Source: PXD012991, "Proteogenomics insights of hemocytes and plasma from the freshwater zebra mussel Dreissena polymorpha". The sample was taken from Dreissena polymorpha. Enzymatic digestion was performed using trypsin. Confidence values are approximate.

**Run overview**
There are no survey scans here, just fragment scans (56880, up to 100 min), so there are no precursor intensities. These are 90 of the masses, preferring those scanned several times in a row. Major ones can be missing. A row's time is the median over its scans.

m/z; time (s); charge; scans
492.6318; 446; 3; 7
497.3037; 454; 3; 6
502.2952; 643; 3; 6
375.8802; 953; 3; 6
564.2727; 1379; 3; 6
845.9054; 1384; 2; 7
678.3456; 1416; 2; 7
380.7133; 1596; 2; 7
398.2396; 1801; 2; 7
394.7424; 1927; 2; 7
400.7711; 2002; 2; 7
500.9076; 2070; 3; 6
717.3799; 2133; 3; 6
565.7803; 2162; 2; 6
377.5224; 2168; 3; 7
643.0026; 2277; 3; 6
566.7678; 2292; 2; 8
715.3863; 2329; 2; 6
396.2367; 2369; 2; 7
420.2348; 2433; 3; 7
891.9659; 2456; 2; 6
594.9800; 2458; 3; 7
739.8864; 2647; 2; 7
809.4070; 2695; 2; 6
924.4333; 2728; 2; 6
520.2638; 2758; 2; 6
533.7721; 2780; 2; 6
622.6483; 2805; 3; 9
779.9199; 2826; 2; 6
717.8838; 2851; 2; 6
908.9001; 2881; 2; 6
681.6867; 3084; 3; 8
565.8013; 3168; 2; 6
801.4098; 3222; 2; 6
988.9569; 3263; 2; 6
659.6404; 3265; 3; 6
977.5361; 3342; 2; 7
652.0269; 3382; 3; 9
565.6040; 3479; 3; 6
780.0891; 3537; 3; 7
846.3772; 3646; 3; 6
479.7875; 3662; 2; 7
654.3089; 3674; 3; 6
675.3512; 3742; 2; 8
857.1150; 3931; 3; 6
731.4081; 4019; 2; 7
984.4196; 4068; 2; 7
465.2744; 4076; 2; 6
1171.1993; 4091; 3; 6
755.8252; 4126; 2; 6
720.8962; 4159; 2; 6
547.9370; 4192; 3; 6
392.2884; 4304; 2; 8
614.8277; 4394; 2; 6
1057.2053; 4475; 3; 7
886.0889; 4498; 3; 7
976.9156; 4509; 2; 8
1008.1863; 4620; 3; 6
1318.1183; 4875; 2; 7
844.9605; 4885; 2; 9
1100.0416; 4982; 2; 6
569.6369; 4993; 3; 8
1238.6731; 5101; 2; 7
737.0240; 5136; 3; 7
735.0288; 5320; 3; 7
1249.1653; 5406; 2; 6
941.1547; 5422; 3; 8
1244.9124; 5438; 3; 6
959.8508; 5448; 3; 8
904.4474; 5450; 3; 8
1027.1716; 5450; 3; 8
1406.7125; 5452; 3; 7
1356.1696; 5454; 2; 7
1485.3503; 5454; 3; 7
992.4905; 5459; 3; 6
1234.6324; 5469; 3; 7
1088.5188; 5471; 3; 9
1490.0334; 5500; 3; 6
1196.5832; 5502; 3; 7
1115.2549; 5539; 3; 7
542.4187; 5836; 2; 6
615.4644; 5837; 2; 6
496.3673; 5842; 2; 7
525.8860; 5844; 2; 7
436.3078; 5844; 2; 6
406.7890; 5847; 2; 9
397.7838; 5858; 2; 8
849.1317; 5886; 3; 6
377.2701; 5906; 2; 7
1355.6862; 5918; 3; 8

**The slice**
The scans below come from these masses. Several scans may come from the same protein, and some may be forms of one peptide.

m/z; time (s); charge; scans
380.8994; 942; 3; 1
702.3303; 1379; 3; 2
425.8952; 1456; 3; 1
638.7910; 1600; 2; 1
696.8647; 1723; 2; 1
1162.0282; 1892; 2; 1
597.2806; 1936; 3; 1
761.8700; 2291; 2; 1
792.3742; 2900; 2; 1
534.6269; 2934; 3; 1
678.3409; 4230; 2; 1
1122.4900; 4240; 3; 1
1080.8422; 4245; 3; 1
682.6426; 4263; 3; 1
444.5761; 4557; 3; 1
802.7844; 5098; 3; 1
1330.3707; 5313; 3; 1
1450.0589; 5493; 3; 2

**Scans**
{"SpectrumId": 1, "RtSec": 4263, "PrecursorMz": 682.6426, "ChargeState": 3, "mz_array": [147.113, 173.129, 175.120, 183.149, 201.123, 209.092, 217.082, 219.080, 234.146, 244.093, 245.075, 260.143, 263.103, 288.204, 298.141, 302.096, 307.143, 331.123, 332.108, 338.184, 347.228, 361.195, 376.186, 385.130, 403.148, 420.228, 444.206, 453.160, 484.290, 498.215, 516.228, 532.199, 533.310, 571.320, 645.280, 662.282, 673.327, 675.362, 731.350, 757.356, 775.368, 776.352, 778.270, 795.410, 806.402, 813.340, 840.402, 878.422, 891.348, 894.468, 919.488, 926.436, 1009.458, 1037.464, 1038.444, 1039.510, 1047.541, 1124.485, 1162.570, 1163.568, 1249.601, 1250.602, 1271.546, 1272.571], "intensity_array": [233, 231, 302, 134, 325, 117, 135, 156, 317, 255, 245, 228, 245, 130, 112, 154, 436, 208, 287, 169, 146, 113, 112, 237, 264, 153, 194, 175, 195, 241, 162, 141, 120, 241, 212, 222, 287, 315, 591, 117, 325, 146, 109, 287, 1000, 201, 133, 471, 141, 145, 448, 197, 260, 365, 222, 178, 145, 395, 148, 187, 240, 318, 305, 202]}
Top hit: MKTDDALFDMFC(cam)SHISK
ID confidence: 0.99
Peaks accounted for: 731.350: y6, 878.422: y7, 1124.485: y9, 1037.464: b9, 775.368: b7, 234.146: y2, 1271.546: y10, 332.108: internal TDD, 403.148: internal TDDA, 1009.458: y8, 498.215: internal C(cam)SHI, 571.320: y5, 385.130: internal C(cam)SH, 147.113: y1, 260.143: b2, 662.282: b6, 484.290: y4, 338.184: internal SHI, 302.096: internal DDA, 347.228: y3, 532.199: internal FC(cam)SH, 757.356: b7-H2O, 361.195: b3, 376.186: internal LFD

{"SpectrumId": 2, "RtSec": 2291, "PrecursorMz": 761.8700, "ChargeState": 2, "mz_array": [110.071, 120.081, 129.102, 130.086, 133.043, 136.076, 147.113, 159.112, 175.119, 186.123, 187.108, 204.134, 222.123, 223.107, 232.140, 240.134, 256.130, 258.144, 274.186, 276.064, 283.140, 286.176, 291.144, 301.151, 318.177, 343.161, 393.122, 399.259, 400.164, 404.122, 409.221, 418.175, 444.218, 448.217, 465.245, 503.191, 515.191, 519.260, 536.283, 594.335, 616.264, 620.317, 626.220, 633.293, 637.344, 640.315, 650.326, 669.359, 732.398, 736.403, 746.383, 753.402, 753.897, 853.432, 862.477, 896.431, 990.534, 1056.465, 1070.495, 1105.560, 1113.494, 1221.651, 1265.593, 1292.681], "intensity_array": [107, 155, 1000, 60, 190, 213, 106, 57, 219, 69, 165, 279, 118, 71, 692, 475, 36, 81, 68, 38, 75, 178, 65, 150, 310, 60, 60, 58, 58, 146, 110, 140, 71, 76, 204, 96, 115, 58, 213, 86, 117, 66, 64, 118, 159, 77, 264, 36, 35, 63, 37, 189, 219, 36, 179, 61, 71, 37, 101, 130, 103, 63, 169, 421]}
Top hit: EKC(cam)DQVINAFNGK
ID confidence: 0.99
Peaks accounted for: 129.102: y1-H2O, 240.134: b2-H2O, 318.177: y3, 204.134: y2, 650.326: y6, 536.283: y5, 465.245: y4, 133.043: imm. C(cam), 862.477: y8, 1265.593: y11, 187.108: y2-NH3, 120.081: imm. F, 301.151: y3-NH3, 404.122: internal C(cam)DQ, 418.175: b3, 1105.560: y10, 515.191: b4-H2O, 147.113: y1, 503.191: internal C(cam)DQV, 258.144: b2, 448.217: y4-NH3, 990.534: y9, 186.123: y2-H2O, 343.161: internal DQV, 130.086: y1-NH3, 400.164: b3-H2O, 519.260: y5-NH3, 746.383: y7-NH3
Likely also present: SVVLMSHLGRPDGR [z=2] - 175.119: y1, 232.140: y2, 286.176: b3, 399.259: b4, 444.218: y4, 1292.681: b12

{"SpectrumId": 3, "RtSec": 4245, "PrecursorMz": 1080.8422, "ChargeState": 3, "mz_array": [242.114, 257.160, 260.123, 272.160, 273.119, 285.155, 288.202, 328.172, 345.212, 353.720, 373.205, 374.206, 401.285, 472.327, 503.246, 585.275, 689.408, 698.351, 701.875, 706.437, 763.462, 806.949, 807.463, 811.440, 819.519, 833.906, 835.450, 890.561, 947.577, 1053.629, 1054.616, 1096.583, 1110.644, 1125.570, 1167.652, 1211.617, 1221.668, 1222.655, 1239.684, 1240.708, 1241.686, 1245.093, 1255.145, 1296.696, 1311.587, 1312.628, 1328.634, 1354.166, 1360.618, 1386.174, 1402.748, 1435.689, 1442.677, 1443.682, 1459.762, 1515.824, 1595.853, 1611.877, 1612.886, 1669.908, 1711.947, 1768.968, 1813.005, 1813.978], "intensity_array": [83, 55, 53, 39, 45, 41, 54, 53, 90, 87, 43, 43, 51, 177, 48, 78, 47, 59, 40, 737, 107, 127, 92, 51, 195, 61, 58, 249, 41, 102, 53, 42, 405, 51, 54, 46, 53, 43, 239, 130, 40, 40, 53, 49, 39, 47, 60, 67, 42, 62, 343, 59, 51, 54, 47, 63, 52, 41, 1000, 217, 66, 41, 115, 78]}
Top hit: VGSGAFTGDNSAEM(ox)IKDVGC(cam)EWVILGHSER as its M+3 isotope
ID confidence: 0.50
Alternatives: VGSGAFTGDN(deam)SAEM(ox)IKDVGC(cam)EWVILGHSER as its M+2 isotope (confidence 0.05)
Peaks accounted for (top candidate): 585.275: y5, 698.351: y6, 1443.682: y12 13C, 1442.677: y12, 811.440: y7, 1096.583: y9

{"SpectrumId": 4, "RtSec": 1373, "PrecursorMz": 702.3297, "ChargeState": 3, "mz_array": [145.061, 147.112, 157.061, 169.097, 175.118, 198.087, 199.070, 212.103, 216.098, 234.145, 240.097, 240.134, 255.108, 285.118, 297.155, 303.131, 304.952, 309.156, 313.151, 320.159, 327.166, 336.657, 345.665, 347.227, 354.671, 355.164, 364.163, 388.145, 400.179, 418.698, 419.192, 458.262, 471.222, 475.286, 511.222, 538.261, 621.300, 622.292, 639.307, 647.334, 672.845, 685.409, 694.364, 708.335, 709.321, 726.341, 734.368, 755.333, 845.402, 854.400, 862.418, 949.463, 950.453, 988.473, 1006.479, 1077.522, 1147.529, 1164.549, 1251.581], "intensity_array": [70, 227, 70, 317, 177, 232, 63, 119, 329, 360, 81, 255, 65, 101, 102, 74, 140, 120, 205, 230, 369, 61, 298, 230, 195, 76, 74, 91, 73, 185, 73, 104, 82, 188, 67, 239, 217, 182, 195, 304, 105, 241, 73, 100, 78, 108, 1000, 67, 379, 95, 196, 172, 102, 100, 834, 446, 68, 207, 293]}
Top hit: PAASPNTSQSSAGSQSGDQLSK
ID confidence: 0.99
Peaks accounted for: 734.368: y7, 1006.479: y10, 1077.522: y11, 845.402: y8-NH3, 327.166: b4, 234.145: y2, 216.098: internal NT, 169.097: b2, 647.334: y6, 1251.581: y13, 240.134: b3, 538.261: b6, 198.087: internal NT-H2O, 347.227: y3, 147.112: y1, 621.300: b7-H2O, 1164.549: y12, 313.151: internal PNT, 862.418: y8, 639.307: b7, 475.286: y4, 949.463: y9, 309.156: b4-H2O, 212.103: internal PN, 726.341: b8, 458.262: y4-NH3, 285.118: internal NTS-H2O, 988.473: y10-H2O, 708.335: b8-H2O, 854.400: b9, 388.145: internal QSGD, 709.321: b8-NH3, 303.131: internal NTS, 400.179: internal SPNT, 145.061: internal GS, 1147.529: y12-NH3

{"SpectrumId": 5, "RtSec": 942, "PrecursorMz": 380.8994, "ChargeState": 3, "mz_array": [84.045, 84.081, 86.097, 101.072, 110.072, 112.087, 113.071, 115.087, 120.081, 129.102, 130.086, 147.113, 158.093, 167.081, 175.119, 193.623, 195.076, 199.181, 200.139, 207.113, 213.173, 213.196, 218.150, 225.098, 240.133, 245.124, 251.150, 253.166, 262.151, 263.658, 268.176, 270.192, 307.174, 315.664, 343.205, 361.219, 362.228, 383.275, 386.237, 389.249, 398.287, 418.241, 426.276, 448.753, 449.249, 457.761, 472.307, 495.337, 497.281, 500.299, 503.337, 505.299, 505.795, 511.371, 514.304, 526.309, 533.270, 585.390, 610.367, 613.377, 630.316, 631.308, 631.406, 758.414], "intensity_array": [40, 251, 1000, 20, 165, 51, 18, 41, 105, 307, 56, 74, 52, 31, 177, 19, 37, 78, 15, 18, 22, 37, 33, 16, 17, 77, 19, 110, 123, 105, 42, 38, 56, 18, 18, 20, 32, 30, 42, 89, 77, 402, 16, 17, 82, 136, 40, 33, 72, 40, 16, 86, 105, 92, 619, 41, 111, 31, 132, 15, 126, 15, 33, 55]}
Top hit: ILRKPDGVSR
ID confidence: 0.99
Peaks accounted for: 86.097: imm. L/I, 514.304: y9++, 418.241: y4, 84.081: imm. K-NH3, 175.119: y1, 457.761: y8++, 630.316: y6, 262.151: y2, 533.270: y5, 505.795: y9-NH3++, 511.371: b4, 505.299: y9-H2O++, 449.249: y8-NH3++, 199.181: a2, 398.287: internal LRK, 245.124: y2-NH3, 497.281: internal RKPD, 758.414: y7, 158.093: y1-NH3, 112.087: imm. R-NH3, 270.192: internal LR, 495.337: internal LRKP, 362.228: b6++, 383.275: b3, 361.219: y3, 315.664: y6++, 343.205: y3-H2O, 448.753: y8-H2O++

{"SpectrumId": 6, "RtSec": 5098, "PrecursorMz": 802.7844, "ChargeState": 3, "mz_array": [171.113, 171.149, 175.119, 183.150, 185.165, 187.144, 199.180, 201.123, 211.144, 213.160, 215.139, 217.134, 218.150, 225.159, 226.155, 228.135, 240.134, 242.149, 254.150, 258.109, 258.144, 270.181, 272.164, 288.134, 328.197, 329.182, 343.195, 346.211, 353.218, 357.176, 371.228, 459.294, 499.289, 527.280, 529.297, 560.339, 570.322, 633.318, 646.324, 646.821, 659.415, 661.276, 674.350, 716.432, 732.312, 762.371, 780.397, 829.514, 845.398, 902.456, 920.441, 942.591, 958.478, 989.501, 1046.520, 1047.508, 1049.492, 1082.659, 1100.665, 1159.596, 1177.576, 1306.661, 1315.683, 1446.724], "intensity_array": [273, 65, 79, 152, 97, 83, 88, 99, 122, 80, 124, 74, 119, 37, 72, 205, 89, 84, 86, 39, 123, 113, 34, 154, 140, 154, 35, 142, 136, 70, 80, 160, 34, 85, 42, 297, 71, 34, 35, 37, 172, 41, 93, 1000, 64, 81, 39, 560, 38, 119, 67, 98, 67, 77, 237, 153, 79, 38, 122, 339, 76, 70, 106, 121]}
Top hit: AVVQEFKDELFGTLIGVTLQAK
ID confidence: 0.99
Peaks accounted for: 716.432: y7, 829.514: y8, 1159.596: b10, 560.339: y5, 171.113: b2, 1046.520: b9, 228.135: internal VQ, 659.415: y6, 459.294: y4, 329.182: y3-NH3, 346.211: y3, 328.197: y3-H2O, 215.139: internal TL, 258.144: internal GVT, 1100.665: y11, 1446.724: b13-H2O, 218.150: y2, 270.181: b3, 201.123: y2-NH3, 942.591: y9, 674.350: b6, 240.134: internal GVT-H2O, 527.280: b5, 242.149: internal LQ, 187.144: internal TL-CO, 371.228: internal IGVT, 357.176: internal VQE, 1306.661: b11, 780.397: b14-H2O++, 258.109: internal QE, 1082.659: y11-H2O, 343.195: internal TLQ, 272.164: y5-NH3++, 499.289: a5

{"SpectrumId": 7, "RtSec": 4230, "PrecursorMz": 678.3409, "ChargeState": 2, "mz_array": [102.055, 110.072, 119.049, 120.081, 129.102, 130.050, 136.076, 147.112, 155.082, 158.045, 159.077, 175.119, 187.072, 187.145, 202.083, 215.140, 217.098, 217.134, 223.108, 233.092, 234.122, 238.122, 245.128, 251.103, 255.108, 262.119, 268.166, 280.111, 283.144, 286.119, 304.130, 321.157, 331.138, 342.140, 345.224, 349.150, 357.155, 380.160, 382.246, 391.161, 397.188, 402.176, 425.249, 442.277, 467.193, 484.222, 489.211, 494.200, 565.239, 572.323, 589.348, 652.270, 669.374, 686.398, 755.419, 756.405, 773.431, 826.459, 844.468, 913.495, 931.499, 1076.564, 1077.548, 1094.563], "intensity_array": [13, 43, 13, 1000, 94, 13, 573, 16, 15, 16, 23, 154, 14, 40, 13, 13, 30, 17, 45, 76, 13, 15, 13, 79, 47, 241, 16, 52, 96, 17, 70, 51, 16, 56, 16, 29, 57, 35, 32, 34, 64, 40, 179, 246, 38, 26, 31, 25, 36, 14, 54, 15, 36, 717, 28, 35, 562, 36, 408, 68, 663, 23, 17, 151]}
Top hit: GGFYSASPFPGLR
ID confidence: 0.99
Peaks accounted for: 120.081: imm. F, 686.398: y6, 931.499: y9, 136.076: imm. Y, 773.431: y7, 844.468: y8, 442.277: y4, 262.119: b3, 425.249: y4-NH3, 175.119: y1, 1094.563: y10, 251.103: internal YS, 233.092: internal YS-H2O, 913.495: y9-H2O, 589.348: y5, 223.108: internal YS-CO, 669.374: y6-NH3, 565.239: b6-H2O, 826.459: y8-H2O, 756.405: y7-NH3, 755.419: y7-H2O, 494.200: b5-H2O, 159.077: internal SA, 217.134: internal PF-CO, 345.224: y3, 268.166: internal PGL, 652.270: b7-H2O, 155.082: internal PG, 572.323: y5-NH3, 234.122: a3, 245.128: internal PF

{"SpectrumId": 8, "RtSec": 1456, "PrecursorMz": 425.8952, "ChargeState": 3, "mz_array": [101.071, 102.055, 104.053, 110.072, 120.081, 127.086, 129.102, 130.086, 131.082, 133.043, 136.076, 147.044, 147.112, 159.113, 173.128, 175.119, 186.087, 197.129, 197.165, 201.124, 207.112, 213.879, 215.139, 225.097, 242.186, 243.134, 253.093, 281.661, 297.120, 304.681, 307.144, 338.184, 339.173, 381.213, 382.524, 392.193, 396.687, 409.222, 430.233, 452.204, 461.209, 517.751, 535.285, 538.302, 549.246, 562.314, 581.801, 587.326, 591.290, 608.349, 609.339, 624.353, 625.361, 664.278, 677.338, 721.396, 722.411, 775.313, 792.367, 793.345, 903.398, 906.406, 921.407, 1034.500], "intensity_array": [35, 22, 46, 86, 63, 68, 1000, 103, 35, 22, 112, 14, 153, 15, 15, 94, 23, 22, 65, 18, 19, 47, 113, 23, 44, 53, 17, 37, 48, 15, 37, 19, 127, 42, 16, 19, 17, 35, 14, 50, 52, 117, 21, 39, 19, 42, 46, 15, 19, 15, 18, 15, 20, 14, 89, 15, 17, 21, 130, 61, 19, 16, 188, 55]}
Top hit: LKIEDDRVC(cam)K
ID confidence: 0.99
Peaks accounted for: 129.102: y1-H2O, 921.407: y7, 147.112: y1, 792.367: y6, 339.173: y5++, 517.751: y8++, 130.086: y1-NH3, 677.338: y5, 1034.500: y8, 461.209: y7++, 452.204: y7-H2O++, 581.801: y9++, 242.186: b2, 562.314: y4, 307.144: y2, 281.661: y4++, 133.043: imm. C(cam), 102.055: imm. E, 903.398: y7-H2O, 396.687: y6++

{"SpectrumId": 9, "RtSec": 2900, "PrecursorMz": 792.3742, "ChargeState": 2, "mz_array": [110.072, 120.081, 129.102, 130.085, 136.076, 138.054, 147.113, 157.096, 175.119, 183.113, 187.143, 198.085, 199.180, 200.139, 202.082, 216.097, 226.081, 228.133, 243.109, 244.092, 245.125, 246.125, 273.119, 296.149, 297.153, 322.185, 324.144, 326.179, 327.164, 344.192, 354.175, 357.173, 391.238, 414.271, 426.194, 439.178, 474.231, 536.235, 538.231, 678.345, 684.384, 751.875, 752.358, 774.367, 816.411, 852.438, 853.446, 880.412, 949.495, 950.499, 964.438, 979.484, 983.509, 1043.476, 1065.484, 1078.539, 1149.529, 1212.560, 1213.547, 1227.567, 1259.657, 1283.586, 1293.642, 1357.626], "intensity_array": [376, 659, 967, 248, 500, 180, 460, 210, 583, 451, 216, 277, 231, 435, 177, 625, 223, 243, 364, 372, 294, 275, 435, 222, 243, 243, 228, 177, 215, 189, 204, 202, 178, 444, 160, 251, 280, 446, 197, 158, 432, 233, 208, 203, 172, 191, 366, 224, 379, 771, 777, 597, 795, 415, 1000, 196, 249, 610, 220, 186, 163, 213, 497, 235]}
Top hit: VGSGAFTGDNSAEMIK
ID confidence: 0.99
Peaks accounted for: 1065.484: y10, 129.102: a2, 964.438: y9, 120.081: imm. F, 216.097: internal SGA, 1212.560: y11, 147.113: y1, 273.119: internal NSA, 198.085: internal SGA-H2O, 130.085: y1-NH3, 1283.586: y12, 157.096: b2, 354.175: b5-H2O, 774.367: y7-H2O, 391.238: y3, 202.082: internal GSG, 678.345: y6

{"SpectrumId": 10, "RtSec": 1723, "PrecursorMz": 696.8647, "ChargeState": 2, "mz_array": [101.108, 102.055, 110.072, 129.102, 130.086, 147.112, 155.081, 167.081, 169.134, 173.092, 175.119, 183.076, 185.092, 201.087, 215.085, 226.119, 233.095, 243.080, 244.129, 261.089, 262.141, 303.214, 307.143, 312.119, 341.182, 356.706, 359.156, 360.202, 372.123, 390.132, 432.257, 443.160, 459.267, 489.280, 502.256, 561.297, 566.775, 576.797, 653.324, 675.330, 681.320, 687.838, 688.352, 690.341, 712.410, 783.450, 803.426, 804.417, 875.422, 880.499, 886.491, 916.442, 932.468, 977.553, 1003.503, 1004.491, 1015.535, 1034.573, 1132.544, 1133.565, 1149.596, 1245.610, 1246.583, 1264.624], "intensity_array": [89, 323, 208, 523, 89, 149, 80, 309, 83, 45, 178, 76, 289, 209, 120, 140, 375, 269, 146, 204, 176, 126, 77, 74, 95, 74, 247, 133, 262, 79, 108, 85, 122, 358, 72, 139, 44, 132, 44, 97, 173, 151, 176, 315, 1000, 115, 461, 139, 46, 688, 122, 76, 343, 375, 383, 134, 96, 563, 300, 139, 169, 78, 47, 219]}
Top hit: KDDGPPAPGVVGAGR
ID confidence: 0.99
Peaks accounted for: 712.410: y8, 880.499: y10, 1034.573: y12, 977.553: y11, 489.280: y11++, 359.156: b3, 1264.624: y14, 175.119: y1, 688.352: parent-NH3++, 681.320: b7, 1149.596: y13, 244.129: b2, 226.119: b2-H2O, 360.202: y4, 459.267: y5, 783.450: y9, 101.108: a1, 155.081: internal GP, 356.706: y8++, 653.324: a7
Likely also present: EMEAELEEERK [z=2] - 147.112: y1, 261.089: b2, 303.214: y2, 390.132: b3, 432.257: y3, 561.297: y4, 690.341: y5, 803.426: y6, 932.468: y7, 1003.503: y8, 1132.544: y9

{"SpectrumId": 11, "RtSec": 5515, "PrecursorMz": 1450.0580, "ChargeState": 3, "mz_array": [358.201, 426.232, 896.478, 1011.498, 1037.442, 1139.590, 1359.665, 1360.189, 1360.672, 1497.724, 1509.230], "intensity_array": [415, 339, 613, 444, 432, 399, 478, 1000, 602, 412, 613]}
Top hit: QQEQDPTNLYIANLPLYFSEQNLENMLKDYGTVISTR as its M+2 isotope
ID confidence: 0.35
Alternatives: QQEQDPTNLYIAN(deam)LPLYFSEQNLENMLKDYGTVISTR as its M+1 isotope (confidence 0.05)
Peaks accounted for (top candidate): 896.478: y8, 1359.665: y23++, 1011.498: y9, 1037.442: b9-NH3, 1497.724: b13-H2O, 1139.590: y10, 426.232: internal PTNL

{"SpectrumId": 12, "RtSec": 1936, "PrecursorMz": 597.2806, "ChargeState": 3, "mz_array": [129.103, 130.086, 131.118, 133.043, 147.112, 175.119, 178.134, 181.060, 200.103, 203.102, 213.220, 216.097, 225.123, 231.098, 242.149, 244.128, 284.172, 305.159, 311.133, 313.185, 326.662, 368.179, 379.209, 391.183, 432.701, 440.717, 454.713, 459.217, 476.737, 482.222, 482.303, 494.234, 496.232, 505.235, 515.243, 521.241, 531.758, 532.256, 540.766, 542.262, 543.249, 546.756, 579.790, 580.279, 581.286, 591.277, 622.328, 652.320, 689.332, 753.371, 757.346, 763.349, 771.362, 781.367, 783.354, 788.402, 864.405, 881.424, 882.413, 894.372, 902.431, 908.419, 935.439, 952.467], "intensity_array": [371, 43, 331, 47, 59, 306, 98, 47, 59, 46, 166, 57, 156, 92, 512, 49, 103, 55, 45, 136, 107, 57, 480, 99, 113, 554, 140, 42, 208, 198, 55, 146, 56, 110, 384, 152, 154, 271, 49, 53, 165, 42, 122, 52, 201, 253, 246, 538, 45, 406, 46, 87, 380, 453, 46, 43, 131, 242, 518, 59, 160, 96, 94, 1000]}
Top hit: LDEREAGHTEAVC(cam)FR
ID confidence: 0.99
Peaks accounted for: 652.320: y5, 882.413: y7, 781.367: y6, 771.362: b7, 175.119: y1, 591.277: parent-H2O+++, 581.286: y4, 482.222: y3, 521.241: y13+++, 454.713: b8++, 864.405: y7-H2O, 432.701: y7-H2O++, 505.235: b9++, 326.662: y5++, 391.183: y6++, 908.419: b8, 763.349: y6-H2O, 496.232: b9-H2O++, 305.159: y2-NH3, 133.043: imm. C(cam)

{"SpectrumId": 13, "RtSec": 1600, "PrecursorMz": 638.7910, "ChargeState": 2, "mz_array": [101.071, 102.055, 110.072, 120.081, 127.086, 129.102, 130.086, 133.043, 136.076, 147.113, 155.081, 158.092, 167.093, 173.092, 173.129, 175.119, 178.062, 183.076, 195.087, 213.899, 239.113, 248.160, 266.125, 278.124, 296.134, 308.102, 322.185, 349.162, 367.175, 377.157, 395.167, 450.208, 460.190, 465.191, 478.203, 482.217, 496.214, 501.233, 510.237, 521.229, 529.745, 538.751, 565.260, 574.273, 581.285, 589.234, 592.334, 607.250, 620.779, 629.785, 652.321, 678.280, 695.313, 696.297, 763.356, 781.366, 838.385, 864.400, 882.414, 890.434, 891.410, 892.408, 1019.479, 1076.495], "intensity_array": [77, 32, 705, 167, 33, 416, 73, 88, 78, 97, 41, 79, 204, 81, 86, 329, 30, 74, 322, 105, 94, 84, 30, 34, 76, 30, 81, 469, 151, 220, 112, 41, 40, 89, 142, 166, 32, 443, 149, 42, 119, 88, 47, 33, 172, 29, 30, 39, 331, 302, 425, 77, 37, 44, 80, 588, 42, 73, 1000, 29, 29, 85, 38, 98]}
Against scan 12, this peptide measures about 513.25 Da lighter. The peaks in common include that scan's y1, y3, y4, y5, y6 and y7. Shifted by that mass: scan 12's b8 to 395.167 (b4 here).
Top hit: EAGHTEAVC(cam)FR
ID confidence: 0.99
Peaks accounted for: 882.414: y7, 110.072: imm. H, 781.366: y6, 501.233: y8-H2O++, 652.321: y5, 175.119: y1, 195.087: internal GH, 629.785: parent-H2O++, 377.157: b4-H2O, 167.093: internal GH-CO, 581.285: y4, 120.081: imm. F, 482.217: y3, 367.175: a4, 510.237: y8++, 478.203: b9++, 529.745: y9-H2O++, 395.167: b4, 1076.495: y9, 239.113: internal HT, 465.191: y3-NH3, 133.043: imm. C(cam), 538.751: y9++, 173.092: a2, 322.185: y2, 763.356: y6-H2O, 158.092: y1-NH3, 678.280: b7-H2O, 296.134: internal GHT, 183.076: b2-H2O, 864.400: y7-H2O, 565.260: y10-H2O++, 696.297: b7, 607.250: b6-H2O, 1019.479: y8, 278.124: internal GHT-H2O, 574.273: y10++, 102.055: a1, 496.214: b5, 266.125: internal AGH

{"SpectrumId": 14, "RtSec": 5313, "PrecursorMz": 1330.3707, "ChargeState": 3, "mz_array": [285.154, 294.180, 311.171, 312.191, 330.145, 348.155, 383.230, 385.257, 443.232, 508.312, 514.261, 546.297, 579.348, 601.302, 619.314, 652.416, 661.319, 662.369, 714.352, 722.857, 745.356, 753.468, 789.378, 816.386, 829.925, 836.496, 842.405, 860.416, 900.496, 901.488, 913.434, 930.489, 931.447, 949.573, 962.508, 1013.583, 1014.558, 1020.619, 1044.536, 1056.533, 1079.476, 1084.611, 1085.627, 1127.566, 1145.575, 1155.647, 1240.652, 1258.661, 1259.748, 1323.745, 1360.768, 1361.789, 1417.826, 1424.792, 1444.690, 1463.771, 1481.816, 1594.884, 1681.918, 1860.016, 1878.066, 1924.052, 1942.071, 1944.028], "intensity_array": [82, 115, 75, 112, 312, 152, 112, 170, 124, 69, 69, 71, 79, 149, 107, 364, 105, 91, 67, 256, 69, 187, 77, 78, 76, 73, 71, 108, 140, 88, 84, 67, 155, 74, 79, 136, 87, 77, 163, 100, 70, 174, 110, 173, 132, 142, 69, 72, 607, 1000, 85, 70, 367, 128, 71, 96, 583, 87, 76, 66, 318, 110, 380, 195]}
Top hit: TIPTIAYDQAALTQNGLYLPYSIGTPAAALM(ox)TPGLLPR
ID confidence: 0.90
Peaks accounted for: 1323.745: y13, 1259.748: y13-CH4SO, 1481.816: y15, 1942.071: y19, 652.416: y6, 330.145: internal PYS-H2O, 753.468: y7, 1084.611: y10, 1127.566: b11-H2O, 385.257: y3, 348.155: internal PYS, 1155.647: y11, 900.496: y8, 1013.583: y9, 1145.575: b11, 1424.792: y14, 294.180: b3-H2O, 383.230: internal PTIA, 312.191: b3, 1924.052: y19-H2O, 661.319: internal PTIAYD, 1056.533: b10-H2O, 662.369: y13++, 1594.884: y16, 285.154: internal NGL, 962.508: y19-H2O++, 579.348: b6-H2O, 1020.619: y10-CH4SO, 1681.918: y17, 311.171: internal PAAA, 836.496: y8-CH4SO, 1258.661: b12, 1240.652: b12-H2O, 508.312: b5-H2O

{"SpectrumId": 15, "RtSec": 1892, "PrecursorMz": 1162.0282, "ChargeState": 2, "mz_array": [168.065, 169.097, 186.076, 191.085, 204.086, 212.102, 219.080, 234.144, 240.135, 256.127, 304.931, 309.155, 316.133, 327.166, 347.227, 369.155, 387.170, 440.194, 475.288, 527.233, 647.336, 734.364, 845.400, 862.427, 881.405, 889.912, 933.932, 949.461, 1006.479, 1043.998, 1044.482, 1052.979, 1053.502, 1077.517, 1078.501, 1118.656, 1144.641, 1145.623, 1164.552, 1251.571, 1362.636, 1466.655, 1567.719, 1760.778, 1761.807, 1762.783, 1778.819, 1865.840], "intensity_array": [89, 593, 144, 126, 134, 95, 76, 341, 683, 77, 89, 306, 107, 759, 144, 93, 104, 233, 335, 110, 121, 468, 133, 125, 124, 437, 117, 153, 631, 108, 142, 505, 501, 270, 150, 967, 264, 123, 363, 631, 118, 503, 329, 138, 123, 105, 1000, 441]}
Relative to scan 4, this peptide measures about 218.07 Da heavier. The peaks in common include that scan's y6, y7, y8, y9, y10, y11, y12 and y13. Moved by the same mass: scan 4's b2 to 387.170 (b4 here).
Top hit: SMPAASPNTSQSSAGSQSGDQLSK
ID confidence: 0.99
Peaks accounted for: 1778.819: y18, 327.166: internal PAAS, 240.135: internal PAA, 1006.479: y10, 1251.571: y13, 169.097: internal PA, 1052.979: y22++, 1466.655: y15, 734.364: y7, 1865.840: y19, 889.912: y18++, 1164.552: y12, 234.144: y2, 475.288: y4, 1567.719: y16, 1077.517: y11, 440.194: b5-H2O, 949.461: y9, 347.227: y3, 1044.482: y22-NH3++, 845.400: y8-NH3, 191.085: a2, 862.427: y8, 881.405: y18-NH3++, 1761.807: y18-NH3, 647.336: y6, 527.233: b6-H2O, 316.133: b3, 387.170: b4, 212.102: internal PN, 369.155: b4-H2O, 256.127: internal ASP, 219.080: b2

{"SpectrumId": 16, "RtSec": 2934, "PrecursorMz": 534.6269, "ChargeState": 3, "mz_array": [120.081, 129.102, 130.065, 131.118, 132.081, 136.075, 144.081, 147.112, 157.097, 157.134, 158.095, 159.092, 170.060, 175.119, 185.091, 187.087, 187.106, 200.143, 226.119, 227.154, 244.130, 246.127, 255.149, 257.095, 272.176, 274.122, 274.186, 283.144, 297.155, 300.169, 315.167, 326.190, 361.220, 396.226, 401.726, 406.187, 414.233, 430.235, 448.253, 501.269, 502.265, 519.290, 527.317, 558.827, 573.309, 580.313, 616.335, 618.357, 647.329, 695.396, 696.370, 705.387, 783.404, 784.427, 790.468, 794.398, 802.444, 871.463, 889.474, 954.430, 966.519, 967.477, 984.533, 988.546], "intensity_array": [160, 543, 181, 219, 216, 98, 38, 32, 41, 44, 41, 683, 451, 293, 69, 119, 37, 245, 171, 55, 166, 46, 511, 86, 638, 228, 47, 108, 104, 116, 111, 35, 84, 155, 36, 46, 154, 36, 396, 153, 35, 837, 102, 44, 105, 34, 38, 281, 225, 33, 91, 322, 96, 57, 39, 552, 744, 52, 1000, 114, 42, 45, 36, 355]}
Top hit: WLADKVSPSVASSVR
ID confidence: 0.99
Peaks accounted for: 889.474: y9, 519.290: y5, 802.444: y8, 159.092: imm. W, 272.176: a2, 448.253: y4, 988.546: y10, 705.387: y7, 175.119: y1, 618.357: y6, 244.130: internal DK, 414.233: internal ADKV, 300.169: b2, 315.167: internal ADK, 783.404: b7-NH3, 696.370: b6-NH3, 361.220: y3, 185.091: internal SP, 784.427: y8-H2O, 871.463: y9-H2O, 274.186: y2, 967.477: b9-NH3, 558.827: y11++, 966.519: b9-H2O, 157.097: internal SP-CO, 158.095: y1-NH3, 616.335: y12++, 187.106: internal VS, 430.235: y4-H2O, 401.726: y8++, 502.265: y5-NH3, 695.396: b6-H2O

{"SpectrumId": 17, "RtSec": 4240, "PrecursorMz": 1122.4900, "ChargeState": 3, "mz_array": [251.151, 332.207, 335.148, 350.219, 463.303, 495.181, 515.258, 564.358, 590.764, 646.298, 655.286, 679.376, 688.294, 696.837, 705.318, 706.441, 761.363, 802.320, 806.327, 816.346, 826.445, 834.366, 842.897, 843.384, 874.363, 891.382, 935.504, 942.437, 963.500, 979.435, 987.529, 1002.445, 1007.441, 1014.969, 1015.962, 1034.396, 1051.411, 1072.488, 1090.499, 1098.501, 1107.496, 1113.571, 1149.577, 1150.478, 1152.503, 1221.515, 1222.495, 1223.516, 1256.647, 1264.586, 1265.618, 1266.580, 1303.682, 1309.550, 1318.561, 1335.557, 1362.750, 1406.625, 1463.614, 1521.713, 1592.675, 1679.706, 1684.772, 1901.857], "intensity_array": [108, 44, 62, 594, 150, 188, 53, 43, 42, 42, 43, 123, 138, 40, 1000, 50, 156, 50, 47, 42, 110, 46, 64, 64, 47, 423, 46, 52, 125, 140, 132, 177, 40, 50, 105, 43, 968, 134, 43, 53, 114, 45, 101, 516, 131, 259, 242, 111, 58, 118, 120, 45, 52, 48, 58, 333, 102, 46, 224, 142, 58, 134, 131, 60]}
Top hit: VLHITDFHWDQEYSEGANAVC(cam)GEPLC(cam)C(cam)R as its M+2 isotope
ID confidence: 0.99
Peaks accounted for: 705.318: y5, 1051.411: y8, 350.219: b3, 1150.478: y9, 891.382: y7, 1335.557: y11, 1221.515: y10, 1463.614: y13, 495.181: y3, 761.363: b12++, 463.303: b4, 1521.713: b12, 979.435: b16++, 688.294: y5-NH3, 1679.706: y15, 1684.772: b13, 963.500: b8, 679.376: b6, 1107.496: b19++, 826.445: b7, 251.151: internal LH, 1149.577: b9, 842.897: b13++, 335.148: y2, 1592.675: y14, 1098.501: b19-H2O++, 1014.969: b17++, 874.363: y7-NH3, 935.504: a8, 834.366: y6, 332.207: b3-H2O, 564.358: b5, 1034.396: y8-NH3, 816.346: y6-H2O, 696.837: b11++

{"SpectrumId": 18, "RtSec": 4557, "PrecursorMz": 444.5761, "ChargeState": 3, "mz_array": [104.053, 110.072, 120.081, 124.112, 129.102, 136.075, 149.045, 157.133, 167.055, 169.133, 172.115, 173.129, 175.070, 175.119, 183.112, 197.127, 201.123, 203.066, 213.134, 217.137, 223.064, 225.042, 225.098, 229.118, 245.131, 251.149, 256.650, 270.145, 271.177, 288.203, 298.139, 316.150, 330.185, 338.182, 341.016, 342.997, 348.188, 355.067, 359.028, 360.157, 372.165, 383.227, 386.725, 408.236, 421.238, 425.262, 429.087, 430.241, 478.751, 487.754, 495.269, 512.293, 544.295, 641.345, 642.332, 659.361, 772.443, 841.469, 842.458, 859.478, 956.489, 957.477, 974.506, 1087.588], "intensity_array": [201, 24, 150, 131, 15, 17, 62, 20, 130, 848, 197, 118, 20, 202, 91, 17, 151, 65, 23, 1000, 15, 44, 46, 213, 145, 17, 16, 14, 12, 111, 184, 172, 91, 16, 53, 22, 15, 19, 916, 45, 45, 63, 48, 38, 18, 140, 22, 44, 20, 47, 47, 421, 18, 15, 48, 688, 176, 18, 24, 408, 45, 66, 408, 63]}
Top hit: IMLDSLFSHLR
ID confidence: 0.99
Peaks accounted for: 217.137: a2, 659.361: y5, 512.293: y4, 974.506: y8, 859.478: y7, 229.118: internal LD, 175.119: y1, 104.053: imm. M, 298.139: internal LDS-H2O, 772.443: y6, 316.150: internal LDS, 201.123: internal SL, 120.081: imm. F, 245.131: b2, 425.262: y3, 173.129: internal SL-CO, 288.203: y2, 183.112: internal SL-H2O, 330.185: y5++, 957.477: y8-NH3, 203.066: internal DS, 1087.588: y9, 386.725: y6++, 642.332: y5-NH3, 487.754: y8++, 495.269: y4-NH3, 225.098: internal SH, 956.489: y8-H2O, 372.165: internal FSH, 360.157: internal MLD, 430.241: y7++, 408.236: y3-NH3, 110.072: imm. H, 842.458: y7-NH3, 213.134: y3++, 478.751: y8-H2O++, 175.070: internal DS-CO, 544.295: y9++, 841.469: y7-H2O, 421.238: y7-H2O++, 251.149: internal HL, 256.650: y4++, 338.182: internal SHL, 348.188: internal SLF, 641.345: y5-H2O, 271.177: y2-NH3

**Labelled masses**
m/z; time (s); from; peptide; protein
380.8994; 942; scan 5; ILRKPDGVSR; RRM domain-containing protein (A0A9D4CAY4)
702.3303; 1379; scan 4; PAASPNTSQSSAGSQSGDQLSK; RRM domain-containing protein (A0A9D4CAY4)
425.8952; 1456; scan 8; LKIEDDRVC(cam)K; Sphingomyelin phosphodiesterase (A0A9D4RXY7)
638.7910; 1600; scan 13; EAGHTEAVC(cam)FR; Triosephosphate isomerase (A0A9D4H4Y6)
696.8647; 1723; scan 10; KDDGPPAPGVVGAGR; Sphingomyelin phosphodiesterase (A0A9D4RXY7)
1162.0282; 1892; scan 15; SMPAASPNTSQSSAGSQSGDQLSK; RRM domain-containing protein (A0A9D4CAY4)
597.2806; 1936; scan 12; LDEREAGHTEAVC(cam)FR; Triosephosphate isomerase (A0A9D4H4Y6)
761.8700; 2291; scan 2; EKC(cam)DQVINAFNGK; RRM domain-containing protein (A0A9D4CAY4)
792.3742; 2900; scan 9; VGSGAFTGDNSAEMIK; Triosephosphate isomerase (A0A9D4H4Y6)
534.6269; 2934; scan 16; WLADKVSPSVASSVR; Triosephosphate isomerase (A0A9D4H4Y6)
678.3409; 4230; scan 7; GGFYSASPFPGLR; Sphingomyelin phosphodiesterase (A0A9D4RXY7)
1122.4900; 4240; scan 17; VLHITDFHWDQEYSEGANAVC(cam)GEPLC(cam)C(cam)R as its M+2 isotope; Sphingomyelin phosphodiesterase (A0A9D4RXY7)
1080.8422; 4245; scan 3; VGSGAFTGDNSAEM(ox)IKDVGC(cam)EWVILGHSER as its M+3 isotope (uncertain); Triosephosphate isomerase (A0A9D4H4Y6), if the peptide is right
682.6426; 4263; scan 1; MKTDDALFDMFC(cam)SHISK; Sphingomyelin phosphodiesterase (A0A9D4RXY7)
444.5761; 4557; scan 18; IMLDSLFSHLR; Sphingomyelin phosphodiesterase (A0A9D4RXY7)
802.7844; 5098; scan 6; AVVQEFKDELFGTLIGVTLQAK; Sphingomyelin phosphodiesterase (A0A9D4RXY7)
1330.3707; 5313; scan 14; TIPTIAYDQAALTQNGLYLPYSIGTPAAALM(ox)TPGLLPR; RRM domain-containing protein (A0A9D4CAY4)
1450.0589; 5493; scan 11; QQEQDPTNLYIANLPLYFSEQNLENMLKDYGTVISTR as its M+2 isotope (only a guess); RRM domain-containing protein (A0A9D4CAY4), if the peptide is right

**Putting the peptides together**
- Scans 1, 6, 7, 8, 10, 17 and 18: 7 peptides of Sphingomyelin phosphodiesterase (DPMN_009325, A0A9D4RXY7). These scans cover residues 135-166, 214-256, 268-278, 378-390 and 575-591 of its 621 residues.
- Scans 2, 4, 5, 14 and 15: 5 peptides of RRM domain-containing protein (DPMN_063662, A0A9D4CAY4). These scans cover residues 16-39, 150-159, 170-182 and 204-241 of its 322 residues. Scan 11 may belong here too.
- Scans 9, 12, 13 and 16: 4 peptides of Triosephosphate isomerase (DPMN_130330, A0A9D4H4Y6). These scans cover residues 70-85, 132-146 and 194-208 of its 251 residues. Scan 3 may belong here too.